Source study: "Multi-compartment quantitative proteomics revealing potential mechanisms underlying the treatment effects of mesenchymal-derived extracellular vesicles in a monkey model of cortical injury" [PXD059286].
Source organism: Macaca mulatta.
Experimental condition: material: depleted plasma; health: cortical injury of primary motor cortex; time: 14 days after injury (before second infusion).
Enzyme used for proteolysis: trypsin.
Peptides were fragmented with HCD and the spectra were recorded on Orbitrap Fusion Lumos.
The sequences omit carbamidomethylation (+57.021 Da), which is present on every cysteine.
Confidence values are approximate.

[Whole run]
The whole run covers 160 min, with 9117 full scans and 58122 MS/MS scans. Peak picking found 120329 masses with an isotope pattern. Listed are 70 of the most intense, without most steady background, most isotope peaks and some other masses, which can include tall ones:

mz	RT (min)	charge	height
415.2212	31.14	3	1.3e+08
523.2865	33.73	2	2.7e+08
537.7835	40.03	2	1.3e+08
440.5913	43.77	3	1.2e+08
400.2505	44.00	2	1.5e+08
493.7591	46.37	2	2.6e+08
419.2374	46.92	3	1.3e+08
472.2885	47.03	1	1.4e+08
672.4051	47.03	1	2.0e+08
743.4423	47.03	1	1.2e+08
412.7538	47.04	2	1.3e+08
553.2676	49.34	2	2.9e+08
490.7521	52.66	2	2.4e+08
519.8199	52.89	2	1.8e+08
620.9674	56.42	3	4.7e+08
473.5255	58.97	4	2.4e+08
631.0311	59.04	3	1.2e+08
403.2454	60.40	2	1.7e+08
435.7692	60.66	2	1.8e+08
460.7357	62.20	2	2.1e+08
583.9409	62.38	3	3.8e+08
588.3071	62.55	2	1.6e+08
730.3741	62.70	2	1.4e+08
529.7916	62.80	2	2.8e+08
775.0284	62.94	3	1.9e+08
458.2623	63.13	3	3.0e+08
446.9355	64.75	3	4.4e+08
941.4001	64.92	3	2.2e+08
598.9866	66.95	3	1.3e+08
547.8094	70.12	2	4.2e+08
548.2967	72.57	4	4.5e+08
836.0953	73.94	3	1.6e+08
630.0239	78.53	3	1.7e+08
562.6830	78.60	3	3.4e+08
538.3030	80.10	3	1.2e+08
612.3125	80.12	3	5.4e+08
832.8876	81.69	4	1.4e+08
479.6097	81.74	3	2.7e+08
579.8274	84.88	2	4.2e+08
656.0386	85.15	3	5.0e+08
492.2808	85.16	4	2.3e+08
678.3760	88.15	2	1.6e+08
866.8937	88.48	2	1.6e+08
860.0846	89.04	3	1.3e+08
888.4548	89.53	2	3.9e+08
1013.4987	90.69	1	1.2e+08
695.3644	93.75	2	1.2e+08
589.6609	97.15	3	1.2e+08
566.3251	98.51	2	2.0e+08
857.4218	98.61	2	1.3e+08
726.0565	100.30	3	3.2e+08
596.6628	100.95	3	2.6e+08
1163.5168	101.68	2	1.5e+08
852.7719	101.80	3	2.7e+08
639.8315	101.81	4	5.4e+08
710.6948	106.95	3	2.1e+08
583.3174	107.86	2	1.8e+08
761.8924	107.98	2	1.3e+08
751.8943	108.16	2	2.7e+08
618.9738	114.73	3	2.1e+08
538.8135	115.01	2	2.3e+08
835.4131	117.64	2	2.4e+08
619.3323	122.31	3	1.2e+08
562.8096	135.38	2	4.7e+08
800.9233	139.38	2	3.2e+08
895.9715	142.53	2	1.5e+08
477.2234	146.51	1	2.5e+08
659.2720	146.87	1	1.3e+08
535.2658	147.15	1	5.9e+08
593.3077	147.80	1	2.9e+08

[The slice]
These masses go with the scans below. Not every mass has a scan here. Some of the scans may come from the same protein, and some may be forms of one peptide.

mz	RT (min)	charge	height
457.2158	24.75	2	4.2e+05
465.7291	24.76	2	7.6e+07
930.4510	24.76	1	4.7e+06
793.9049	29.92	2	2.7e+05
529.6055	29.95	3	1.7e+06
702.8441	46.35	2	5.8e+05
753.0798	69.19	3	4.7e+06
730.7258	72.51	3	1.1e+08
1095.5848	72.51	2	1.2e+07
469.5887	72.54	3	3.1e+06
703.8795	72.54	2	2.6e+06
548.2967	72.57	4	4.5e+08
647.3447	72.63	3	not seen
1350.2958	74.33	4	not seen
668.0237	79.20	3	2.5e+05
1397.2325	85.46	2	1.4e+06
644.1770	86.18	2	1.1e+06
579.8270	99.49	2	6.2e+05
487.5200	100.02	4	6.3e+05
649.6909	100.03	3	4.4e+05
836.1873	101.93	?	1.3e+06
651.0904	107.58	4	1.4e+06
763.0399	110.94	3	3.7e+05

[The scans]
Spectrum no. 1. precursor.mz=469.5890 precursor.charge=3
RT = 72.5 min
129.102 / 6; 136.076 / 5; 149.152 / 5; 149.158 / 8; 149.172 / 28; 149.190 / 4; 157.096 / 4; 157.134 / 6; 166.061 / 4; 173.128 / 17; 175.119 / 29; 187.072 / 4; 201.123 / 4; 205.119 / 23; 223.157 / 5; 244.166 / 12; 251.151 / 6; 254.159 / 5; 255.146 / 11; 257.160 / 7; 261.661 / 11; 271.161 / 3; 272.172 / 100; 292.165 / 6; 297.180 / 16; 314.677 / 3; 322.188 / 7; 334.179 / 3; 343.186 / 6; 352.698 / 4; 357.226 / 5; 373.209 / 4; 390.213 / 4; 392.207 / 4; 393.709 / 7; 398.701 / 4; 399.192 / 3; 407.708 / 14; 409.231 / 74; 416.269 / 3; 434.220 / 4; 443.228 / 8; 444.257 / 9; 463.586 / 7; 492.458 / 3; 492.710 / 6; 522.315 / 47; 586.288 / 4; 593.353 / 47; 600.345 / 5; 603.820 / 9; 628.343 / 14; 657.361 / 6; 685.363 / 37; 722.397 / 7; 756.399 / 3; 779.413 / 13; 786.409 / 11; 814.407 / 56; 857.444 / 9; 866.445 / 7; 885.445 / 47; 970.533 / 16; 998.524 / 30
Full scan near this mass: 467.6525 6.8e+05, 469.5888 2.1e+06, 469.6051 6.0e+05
Sequences that fit: {"SLRSPSGEALHPR": 0.99}
Assigned peaks:
mz,ion
175.12,y1+
272.17,y2+
409.23,y3+
205.12,y3++
522.32,y4+
261.66,y4++
593.35,y5+
297.18,y5++
722.40,y6+
779.41,y7+
390.21,y7++
866.45,y8+
603.82,y11++
201.12,b2+
357.23,b3+
444.26,b4+
271.16,b5++
628.34,b6+
314.68,b6++
685.36,b7+
343.19,b7++
814.41,b8+
407.71,b8++
885.45,b9+
443.23,b9++
998.52,b10+
254.16,y2-H2O+
255.15,y2-NH3+
392.21,y3-NH3+
352.70,y6-H2O++
334.18,b7-H2O++
398.70,b8-H2O++
399.19,b8-NH3++
434.22,b9-H2O++
173.13,a2+
600.35,a6+
786.41,a8+
857.44,a9+
970.53,a10+
463.59,prec-H2O+++
187.07,internal GE
223.16,internal LH-CO
251.15,internal LH
322.19,internal ALH

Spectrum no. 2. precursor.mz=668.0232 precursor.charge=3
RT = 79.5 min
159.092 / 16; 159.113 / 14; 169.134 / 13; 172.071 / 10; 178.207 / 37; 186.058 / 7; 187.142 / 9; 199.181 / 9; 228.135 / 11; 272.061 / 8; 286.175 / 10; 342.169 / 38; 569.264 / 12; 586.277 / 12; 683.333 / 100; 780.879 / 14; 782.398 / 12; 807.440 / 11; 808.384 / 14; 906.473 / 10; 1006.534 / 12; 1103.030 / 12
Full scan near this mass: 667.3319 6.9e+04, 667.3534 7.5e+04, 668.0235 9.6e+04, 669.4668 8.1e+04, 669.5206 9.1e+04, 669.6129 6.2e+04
Sequences that fit: {"SVVQPSVGAAAGPVVPPCPGR": 0.60}
Assigned peaks:
mz,ion
586.28,y5+
683.33,y6+
342.17,y6++
782.40,y7+
286.18,b3+
807.44,b9-H2O+
1006.53,b12-H2O+
159.11,a2+
228.14,internal VQ

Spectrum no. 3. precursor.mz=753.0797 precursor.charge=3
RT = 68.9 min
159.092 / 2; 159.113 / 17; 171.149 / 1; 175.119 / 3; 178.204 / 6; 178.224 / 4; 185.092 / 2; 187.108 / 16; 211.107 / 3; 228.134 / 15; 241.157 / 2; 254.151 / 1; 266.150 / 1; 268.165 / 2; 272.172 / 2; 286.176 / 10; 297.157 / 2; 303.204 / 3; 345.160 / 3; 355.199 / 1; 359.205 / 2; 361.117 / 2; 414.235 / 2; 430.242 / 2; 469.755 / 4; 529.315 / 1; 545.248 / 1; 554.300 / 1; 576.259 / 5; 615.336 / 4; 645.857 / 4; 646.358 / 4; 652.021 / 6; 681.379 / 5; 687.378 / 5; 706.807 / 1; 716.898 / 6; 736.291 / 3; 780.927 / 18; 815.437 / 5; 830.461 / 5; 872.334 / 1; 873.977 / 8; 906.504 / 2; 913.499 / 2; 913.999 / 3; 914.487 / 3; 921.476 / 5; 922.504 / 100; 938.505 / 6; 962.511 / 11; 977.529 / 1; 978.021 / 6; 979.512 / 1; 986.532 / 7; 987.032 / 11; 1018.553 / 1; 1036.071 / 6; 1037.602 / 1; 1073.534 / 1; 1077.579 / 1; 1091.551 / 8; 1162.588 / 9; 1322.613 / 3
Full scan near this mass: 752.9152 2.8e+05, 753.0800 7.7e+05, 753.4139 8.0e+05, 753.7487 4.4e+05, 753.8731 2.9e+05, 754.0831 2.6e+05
Sequences that fit: {"SVVQPSVGAAAGPVVPPCPGRVR": 0.99}
Assigned peaks:
mz,ion
175.12,y1+
938.51,y8+
469.76,y8++
645.86,y12++
681.38,y13++
716.90,y14++
780.93,y16++
830.46,y17++
873.98,y18++
922.50,y19++
986.53,y20++
1036.07,y21++
187.11,b2+
286.18,b3+
414.24,b4+
921.48,y8-NH3+
913.50,y19-H2O++
914.00,y19-NH3++
977.53,y20-H2O++
978.02,y20-NH3++
268.17,b3-H2O+
159.11,a2+
185.09,internal PS
228.13,internal VQ
254.15,internal GPV
297.16,internal AAGP
646.36,y12++ M+1
987.03,y20++ M+1

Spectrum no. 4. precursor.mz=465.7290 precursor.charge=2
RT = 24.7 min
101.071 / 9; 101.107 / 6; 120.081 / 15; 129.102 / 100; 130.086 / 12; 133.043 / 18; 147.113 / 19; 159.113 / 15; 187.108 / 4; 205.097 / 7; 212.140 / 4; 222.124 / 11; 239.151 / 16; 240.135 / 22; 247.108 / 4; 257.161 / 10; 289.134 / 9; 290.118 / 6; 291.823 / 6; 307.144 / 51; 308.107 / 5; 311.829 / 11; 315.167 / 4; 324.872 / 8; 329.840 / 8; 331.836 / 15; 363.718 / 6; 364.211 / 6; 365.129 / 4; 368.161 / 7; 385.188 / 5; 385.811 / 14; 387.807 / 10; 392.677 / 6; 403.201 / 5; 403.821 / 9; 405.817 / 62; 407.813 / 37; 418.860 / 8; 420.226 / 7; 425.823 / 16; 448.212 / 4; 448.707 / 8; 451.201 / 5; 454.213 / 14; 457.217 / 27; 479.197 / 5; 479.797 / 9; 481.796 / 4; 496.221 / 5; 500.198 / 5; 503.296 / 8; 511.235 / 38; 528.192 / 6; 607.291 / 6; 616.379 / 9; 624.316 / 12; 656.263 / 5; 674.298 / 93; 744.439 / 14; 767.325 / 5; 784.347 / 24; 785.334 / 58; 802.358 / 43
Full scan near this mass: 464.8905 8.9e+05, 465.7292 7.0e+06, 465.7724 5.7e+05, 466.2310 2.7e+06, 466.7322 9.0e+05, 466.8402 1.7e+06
Sequences that fit: {"KQYGFCK": 0.99}
Assigned peaks:
mz,ion
147.11,y1+
307.14,y2+
454.21,y3+
511.24,y4+
674.30,y5+
802.36,y6+
257.16,b2+
420.23,b3+
624.32,b5+
784.35,b6+
392.68,b6++
129.10,y1-H2O+
130.09,y1-NH3+
289.13,y2-H2O+
290.12,y2-NH3+
785.33,y6-NH3+
239.15,b2-H2O+
240.14,b2-NH3+
403.20,b3-NH3+
607.29,b5-NH3+
767.33,b6-NH3+
101.11,a1+
457.22,prec-NH3++
205.10,internal GF
308.11,internal FC
365.13,internal GFC
368.16,internal YGF
496.22,internal QYGF
528.19,internal YGFC
101.07,Q immonium
120.08,F immonium
133.04,C(cam) immonium

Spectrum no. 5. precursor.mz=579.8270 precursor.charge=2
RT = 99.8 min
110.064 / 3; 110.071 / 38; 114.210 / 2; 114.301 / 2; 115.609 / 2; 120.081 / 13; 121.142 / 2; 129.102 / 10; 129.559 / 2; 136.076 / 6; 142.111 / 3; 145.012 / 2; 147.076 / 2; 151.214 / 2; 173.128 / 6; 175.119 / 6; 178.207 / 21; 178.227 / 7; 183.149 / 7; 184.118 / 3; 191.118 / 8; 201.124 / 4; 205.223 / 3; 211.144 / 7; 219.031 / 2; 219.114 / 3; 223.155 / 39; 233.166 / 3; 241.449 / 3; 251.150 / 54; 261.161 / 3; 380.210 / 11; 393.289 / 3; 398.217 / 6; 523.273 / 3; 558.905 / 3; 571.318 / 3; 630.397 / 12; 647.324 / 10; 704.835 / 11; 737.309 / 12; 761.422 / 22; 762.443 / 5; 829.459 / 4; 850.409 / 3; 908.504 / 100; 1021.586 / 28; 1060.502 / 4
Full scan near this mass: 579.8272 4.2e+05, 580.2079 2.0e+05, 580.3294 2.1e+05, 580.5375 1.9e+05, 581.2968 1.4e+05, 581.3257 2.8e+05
Sequences that fit: {"HLFMGVVSLR": 0.99}
Assigned peaks:
mz,ion
175.12,y1+
630.40,y6+
908.50,y8+
1021.59,y9+
251.15,b2+
398.22,b3+
380.21,b3-H2O+
223.16,a2+
571.32,prec-NH3++
173.13,internal SL-CO
201.12,internal SL
233.17,internal LF-CO
261.16,internal LF
110.07,H immonium
120.08,F immonium

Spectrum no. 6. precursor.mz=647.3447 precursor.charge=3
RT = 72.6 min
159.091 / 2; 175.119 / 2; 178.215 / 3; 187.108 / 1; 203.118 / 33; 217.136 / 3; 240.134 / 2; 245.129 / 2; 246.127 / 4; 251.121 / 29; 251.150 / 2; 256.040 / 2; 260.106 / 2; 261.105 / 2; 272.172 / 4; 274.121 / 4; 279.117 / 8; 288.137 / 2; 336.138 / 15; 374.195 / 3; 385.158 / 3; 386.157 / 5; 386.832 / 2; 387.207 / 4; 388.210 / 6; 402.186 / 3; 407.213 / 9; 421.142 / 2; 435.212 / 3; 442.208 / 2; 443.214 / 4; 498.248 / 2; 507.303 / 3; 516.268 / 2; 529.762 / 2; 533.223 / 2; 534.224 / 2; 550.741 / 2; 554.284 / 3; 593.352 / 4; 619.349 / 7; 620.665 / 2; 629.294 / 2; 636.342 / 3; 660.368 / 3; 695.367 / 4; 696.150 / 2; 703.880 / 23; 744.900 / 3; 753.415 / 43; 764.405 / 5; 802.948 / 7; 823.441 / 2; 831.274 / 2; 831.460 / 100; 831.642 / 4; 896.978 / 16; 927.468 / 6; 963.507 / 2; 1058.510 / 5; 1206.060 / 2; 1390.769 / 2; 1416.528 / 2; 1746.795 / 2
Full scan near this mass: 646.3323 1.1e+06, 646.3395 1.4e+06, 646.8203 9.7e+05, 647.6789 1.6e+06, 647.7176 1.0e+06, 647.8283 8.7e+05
Compared with scan 1, the neutral mass is about 533.27 Da heavier. Shared peaks include that scan's y1+, y2+ and y5+.
Sequences that fit: {"FMGVVSLRSPSGEALHPR": 0.99}
Assigned peaks:
mz,ion
175.12,y1+
272.17,y2+
593.35,y5+
963.51,y9+
660.37,y12++
703.88,y13++
753.42,y14++
802.95,y15++
831.46,y16++
896.98,y17++
279.12,b2+
336.14,b3+
695.37,y13-NH3++
744.90,y14-NH3++
261.11,b2-H2O+
516.27,b5-H2O+
251.12,a2+
187.11,internal VS
251.15,internal LH
288.14,internal MGV
387.21,internal MGVV

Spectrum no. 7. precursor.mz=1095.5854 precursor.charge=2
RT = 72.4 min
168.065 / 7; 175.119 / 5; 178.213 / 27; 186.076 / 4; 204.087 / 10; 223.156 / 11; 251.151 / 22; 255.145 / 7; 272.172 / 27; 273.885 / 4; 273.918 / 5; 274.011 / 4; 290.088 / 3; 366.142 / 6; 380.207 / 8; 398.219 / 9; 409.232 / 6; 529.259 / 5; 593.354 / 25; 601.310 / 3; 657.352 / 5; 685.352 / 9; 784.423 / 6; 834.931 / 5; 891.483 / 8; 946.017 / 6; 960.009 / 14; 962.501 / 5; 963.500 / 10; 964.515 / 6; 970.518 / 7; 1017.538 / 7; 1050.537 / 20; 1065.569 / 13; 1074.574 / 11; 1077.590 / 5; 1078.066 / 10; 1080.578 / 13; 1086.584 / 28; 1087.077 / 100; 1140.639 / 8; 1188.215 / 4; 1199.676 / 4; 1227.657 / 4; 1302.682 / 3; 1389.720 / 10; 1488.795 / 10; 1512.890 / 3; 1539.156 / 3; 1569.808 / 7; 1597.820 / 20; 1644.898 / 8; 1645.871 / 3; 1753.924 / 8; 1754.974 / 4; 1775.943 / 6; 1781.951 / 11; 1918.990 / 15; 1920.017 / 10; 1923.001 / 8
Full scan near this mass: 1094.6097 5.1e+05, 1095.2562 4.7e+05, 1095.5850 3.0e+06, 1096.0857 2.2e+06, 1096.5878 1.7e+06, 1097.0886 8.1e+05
Relative to scan 6, this peptide measures about 250.14 Da heavier. Recurring here: that scan's y1+, y2+, y5+ and y9+. Shifted by that mass: that scan's b2+ to 529.26 (b4+ here).
Sequences that fit: {"HLFMGVVSLRSPSGEALHPR": 0.99}
Assigned peaks:
mz,ion
175.12,y1+
272.17,y2+
409.23,y3+
593.35,y5+
963.50,y9+
1050.54,y10+
970.52,y18++
251.15,b2+
398.22,b3+
529.26,b4+
685.35,b6+
784.42,b7+
1140.64,b10+
1227.66,b11+
1597.82,b15+
834.93,b16++
1781.95,b17+
891.48,b17++
1918.99,b18+
960.01,b18++
255.15,y2-NH3+
1302.68,y12-NH3+
1389.72,y13-NH3+
1488.80,y14-NH3+
1644.90,y16-NH3+
1775.94,y17-NH3+
1923.00,y18-NH3+
380.21,b3-H2O+
223.16,a2+
657.35,a6+
1199.68,a11+
1086.58,prec-H2O++
1087.08,prec-NH3++

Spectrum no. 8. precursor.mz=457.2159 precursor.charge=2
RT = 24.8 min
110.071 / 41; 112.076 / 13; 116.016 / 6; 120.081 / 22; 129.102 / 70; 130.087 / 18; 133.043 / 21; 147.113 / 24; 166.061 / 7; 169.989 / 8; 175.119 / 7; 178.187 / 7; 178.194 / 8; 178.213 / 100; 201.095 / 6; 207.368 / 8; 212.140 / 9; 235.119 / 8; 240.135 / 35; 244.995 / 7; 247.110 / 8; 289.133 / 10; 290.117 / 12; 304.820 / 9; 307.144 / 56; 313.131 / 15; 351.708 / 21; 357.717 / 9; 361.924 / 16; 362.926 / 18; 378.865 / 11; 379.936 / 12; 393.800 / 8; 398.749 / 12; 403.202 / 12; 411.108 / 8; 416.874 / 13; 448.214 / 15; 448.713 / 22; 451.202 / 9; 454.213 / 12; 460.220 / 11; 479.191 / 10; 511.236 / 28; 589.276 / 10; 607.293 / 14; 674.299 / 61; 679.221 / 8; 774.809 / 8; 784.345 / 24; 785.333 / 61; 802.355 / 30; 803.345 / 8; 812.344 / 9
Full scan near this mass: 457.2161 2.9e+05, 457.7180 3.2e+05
Relative to scan 4, this peptide measures about 17.03 Da lighter. Recurring here: that scan's y1+, y2+, y3+, y4+ and y5+. Moved by the same mass: scan 4's b2+ to 240.14, b3+ to 403.20, b5+ to 607.29, y6+ to 785.33.
Sequences that fit: {"KQ[-17.0265]YGFCK": 0.65}
Assigned peaks:
mz,ion
147.11,y1+
307.14,y2+
454.21,y3+
511.24,y4+
674.30,y5+
785.33,y6+
240.14,b2+
403.20,b3+
460.22,b4+
607.29,b5+
129.10,y1-H2O+
130.09,y1-NH3+
289.13,y2-H2O+
290.12,y2-NH3+
589.28,b5-H2O+
212.14,a2+
448.21,prec-H2O++
479.19,internal Q[-17.0265]YGF
120.08,F immonium
133.04,C(cam) immonium

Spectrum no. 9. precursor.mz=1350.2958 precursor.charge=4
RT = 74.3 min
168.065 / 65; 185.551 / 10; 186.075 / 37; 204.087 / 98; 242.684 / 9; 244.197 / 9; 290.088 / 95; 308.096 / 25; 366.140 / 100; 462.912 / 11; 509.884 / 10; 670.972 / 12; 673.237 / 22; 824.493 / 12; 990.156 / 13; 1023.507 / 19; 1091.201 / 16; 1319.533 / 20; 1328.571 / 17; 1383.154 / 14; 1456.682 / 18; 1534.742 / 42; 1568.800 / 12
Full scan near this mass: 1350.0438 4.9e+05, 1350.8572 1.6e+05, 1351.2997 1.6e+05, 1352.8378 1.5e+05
Sequences that fit: not identified

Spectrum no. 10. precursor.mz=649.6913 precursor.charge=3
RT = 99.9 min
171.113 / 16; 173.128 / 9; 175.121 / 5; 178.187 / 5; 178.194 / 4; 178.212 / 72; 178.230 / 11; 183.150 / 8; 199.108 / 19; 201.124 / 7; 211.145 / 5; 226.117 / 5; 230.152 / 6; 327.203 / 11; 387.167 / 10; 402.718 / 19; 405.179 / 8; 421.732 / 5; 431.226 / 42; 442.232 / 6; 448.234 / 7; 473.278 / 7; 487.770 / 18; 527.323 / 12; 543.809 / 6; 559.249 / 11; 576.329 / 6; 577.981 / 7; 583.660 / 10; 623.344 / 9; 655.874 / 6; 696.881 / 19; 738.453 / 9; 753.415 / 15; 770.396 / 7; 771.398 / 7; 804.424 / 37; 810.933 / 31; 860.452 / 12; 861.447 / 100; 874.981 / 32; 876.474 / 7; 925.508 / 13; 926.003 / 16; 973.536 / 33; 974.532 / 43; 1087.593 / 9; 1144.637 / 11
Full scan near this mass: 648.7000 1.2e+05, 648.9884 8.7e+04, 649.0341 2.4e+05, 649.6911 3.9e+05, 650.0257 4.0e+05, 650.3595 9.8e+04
Sequences that fit: {"SLPSAALYGIPEISSTGKR": 0.90}
Assigned peaks:
mz,ion
175.12,y1+
974.53,y9+
487.77,y9++
1144.64,y11+
201.12,b2+
860.45,b9+
973.54,b10+
173.13,a2+

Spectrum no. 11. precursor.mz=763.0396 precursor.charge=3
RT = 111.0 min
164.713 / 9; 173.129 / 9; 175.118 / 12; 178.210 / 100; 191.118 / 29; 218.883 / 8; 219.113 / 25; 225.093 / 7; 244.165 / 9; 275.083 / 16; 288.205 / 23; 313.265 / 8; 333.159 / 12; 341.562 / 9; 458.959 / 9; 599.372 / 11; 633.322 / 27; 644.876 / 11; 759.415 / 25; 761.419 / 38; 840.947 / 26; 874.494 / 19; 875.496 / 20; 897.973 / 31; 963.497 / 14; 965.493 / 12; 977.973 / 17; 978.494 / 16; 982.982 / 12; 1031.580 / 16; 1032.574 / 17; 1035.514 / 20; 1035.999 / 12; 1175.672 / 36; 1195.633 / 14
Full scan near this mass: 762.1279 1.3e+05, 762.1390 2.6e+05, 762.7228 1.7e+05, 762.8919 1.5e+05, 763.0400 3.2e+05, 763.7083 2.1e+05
Sequences that fit: {"FANCNYNDISTLLKESELR": 0.99}
Assigned peaks:
mz,ion
175.12,y1+
288.21,y2+
633.32,y5+
761.42,y6+
874.49,y7+
1175.67,y10+
644.88,y11++
759.42,y13++
840.95,y14++
897.97,y15++
977.97,y16++
219.11,b2+
333.16,b3+
191.12,a2+
275.08,internal NC
875.50,y7+ M+1

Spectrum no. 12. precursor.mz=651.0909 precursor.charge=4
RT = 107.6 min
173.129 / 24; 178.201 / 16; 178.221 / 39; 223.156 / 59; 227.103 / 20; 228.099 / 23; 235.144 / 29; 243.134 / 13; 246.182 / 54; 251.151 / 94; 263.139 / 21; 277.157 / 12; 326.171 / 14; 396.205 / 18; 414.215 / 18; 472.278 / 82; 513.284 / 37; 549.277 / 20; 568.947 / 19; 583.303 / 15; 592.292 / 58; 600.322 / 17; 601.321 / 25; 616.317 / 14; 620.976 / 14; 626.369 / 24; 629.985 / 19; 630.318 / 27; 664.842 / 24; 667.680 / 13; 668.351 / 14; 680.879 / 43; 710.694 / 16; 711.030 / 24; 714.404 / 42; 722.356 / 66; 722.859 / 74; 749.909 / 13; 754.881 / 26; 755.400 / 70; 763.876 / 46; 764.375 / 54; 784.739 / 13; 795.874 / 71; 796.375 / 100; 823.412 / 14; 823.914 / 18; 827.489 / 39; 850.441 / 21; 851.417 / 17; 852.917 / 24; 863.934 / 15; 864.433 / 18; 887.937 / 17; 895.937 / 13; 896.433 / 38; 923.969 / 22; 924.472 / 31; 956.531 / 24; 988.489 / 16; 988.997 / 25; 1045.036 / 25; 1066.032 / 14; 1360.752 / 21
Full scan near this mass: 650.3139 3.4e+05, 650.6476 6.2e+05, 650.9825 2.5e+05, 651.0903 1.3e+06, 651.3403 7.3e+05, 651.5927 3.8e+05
Sequences that fit: no confident match

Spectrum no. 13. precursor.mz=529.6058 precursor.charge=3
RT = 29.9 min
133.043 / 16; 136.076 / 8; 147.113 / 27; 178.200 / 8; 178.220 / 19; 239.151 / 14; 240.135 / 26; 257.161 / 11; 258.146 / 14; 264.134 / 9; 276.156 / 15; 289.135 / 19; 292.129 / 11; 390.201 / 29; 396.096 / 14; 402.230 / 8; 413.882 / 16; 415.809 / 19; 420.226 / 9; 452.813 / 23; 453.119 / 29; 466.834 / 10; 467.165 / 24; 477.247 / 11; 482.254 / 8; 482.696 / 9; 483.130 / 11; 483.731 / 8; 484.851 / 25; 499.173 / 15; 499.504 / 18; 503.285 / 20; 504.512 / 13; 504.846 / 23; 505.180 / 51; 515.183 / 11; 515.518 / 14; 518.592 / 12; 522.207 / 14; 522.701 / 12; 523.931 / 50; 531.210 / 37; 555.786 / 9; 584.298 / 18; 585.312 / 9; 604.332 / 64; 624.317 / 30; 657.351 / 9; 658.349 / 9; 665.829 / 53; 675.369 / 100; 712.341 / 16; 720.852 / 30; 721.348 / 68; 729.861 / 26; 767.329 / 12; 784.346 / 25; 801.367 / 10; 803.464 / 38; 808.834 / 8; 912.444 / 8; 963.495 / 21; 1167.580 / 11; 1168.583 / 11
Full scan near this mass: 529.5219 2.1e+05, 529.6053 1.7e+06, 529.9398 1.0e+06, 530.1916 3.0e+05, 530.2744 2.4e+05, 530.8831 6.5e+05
Relative to scan 4, this peptide measures about 656.35 Da heavier. The peaks in common include scan 4's b2+, b3+, b5+, b6+ and y1+. Moved by the same mass, divided by the ion's charge: that scan's b6++ to 720.85 (b12++ here), y2+ to 963.50 (y8+ here), y4+ to 1167.58 (y10+ here).
Sequences that fit: {"KQYGFCKATLNEK": 0.99}
Assigned peaks:
mz,ion
147.11,y1+
276.16,y2+
390.20,y3+
503.29,y4+
604.33,y5+
675.37,y6+
803.46,y7+
963.50,y8+
482.25,y8++
555.79,y9++
1167.58,y10+
584.30,y10++
665.83,y11++
729.86,y12++
257.16,b2+
420.23,b3+
477.25,b4+
624.32,b5+
784.35,b6+
912.44,b7+
720.85,b12++
258.15,y2-H2O+
658.35,y6-NH3+
721.35,y12-NH3++
239.15,b2-H2O+
240.14,b2-NH3+
483.73,b8-NH3++
712.34,b12-NH3++
523.93,prec-NH3+++
264.13,internal QY-CO
289.14,internal CK
292.13,internal QY
133.04,C(cam) immonium
136.08,Y immonium
1168.58,y10+ M+1

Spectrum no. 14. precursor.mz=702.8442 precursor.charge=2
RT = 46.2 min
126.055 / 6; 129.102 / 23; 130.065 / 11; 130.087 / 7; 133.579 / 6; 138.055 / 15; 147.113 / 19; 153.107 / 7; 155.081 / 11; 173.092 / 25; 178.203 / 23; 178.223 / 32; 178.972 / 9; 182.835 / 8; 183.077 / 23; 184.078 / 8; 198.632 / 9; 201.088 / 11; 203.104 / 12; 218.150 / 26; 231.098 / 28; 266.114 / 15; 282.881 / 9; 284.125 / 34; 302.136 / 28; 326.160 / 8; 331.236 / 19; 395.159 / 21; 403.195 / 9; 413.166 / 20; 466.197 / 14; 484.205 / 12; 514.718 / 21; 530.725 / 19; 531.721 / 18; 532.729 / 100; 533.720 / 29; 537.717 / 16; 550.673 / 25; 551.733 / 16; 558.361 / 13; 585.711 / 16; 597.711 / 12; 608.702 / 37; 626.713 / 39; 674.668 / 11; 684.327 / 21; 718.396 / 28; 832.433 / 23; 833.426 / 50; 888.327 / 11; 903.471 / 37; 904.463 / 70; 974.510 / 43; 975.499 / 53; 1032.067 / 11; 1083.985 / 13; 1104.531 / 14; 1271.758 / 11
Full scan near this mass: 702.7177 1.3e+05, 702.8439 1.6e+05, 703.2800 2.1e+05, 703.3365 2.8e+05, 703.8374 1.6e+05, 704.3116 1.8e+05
Sequences that fit: {"EATEAANCNLLAK": 0.99}
Assigned peaks:
mz,ion
147.11,y1+
218.15,y2+
331.24,y3+
558.36,y5+
718.40,y6+
832.43,y7+
903.47,y8+
974.51,y9+
201.09,b2+
302.14,b3+
129.10,y1-H2O+
130.09,y1-NH3+
183.08,b2-H2O+
284.13,b3-H2O+
413.17,b4-H2O+
484.21,b5-H2O+
173.09,a2+
184.08,b2-H2O+ M+1

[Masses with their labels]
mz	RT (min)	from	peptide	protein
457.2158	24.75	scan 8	KQ[-17.0265]YGFCK (uncertain)	AHSG, if the peptide is right
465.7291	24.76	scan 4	KQYGFCK	AHSG
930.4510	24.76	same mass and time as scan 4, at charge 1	KQYGFCK	AHSG
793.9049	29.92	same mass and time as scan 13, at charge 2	KQYGFCKATLNEK	AHSG
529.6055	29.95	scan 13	KQYGFCKATLNEK	AHSG
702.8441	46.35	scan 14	EATEAANCNLLAK	AHSG
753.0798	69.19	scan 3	SVVQPSVGAAAGPVVPPCPGRVR	AHSG
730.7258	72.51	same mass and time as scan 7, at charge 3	HLFMGVVSLRSPSGEALHPR	AHSG
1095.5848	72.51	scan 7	HLFMGVVSLRSPSGEALHPR	AHSG
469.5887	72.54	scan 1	SLRSPSGEALHPR	AHSG
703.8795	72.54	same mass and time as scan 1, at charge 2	SLRSPSGEALHPR	AHSG
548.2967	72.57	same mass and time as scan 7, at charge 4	HLFMGVVSLRSPSGEALHPR	AHSG
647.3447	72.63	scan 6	FMGVVSLRSPSGEALHPR	AHSG
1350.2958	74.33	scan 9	unassigned	-
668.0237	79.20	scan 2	SVVQPSVGAAAGPVVPPCPGR (uncertain)	AHSG, if the peptide is right
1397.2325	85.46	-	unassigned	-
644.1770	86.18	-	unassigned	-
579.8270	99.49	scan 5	HLFMGVVSLR	AHSG
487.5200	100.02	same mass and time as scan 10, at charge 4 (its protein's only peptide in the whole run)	SLPSAALYGIPEISSTGKR	ZNF608 (rests on one peptide)
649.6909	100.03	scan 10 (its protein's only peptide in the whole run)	SLPSAALYGIPEISSTGKR	ZNF608 (rests on one peptide)
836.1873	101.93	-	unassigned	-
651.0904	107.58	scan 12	unassigned	-
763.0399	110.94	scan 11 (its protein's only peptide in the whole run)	FANCNYNDISTLLKESELR	C14H11orf91 (rests on one peptide)

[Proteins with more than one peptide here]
- Scans 1, 3, 4, 5, 6, 7, 13 and 14: 8 peptides of Alpha-2-HS-glycoprotein (AHSG, F6WRS6). These scans cover residues 201-226, 307-326 and 330-352 of its 356 residues. Scans 2 and 8 may belong here too.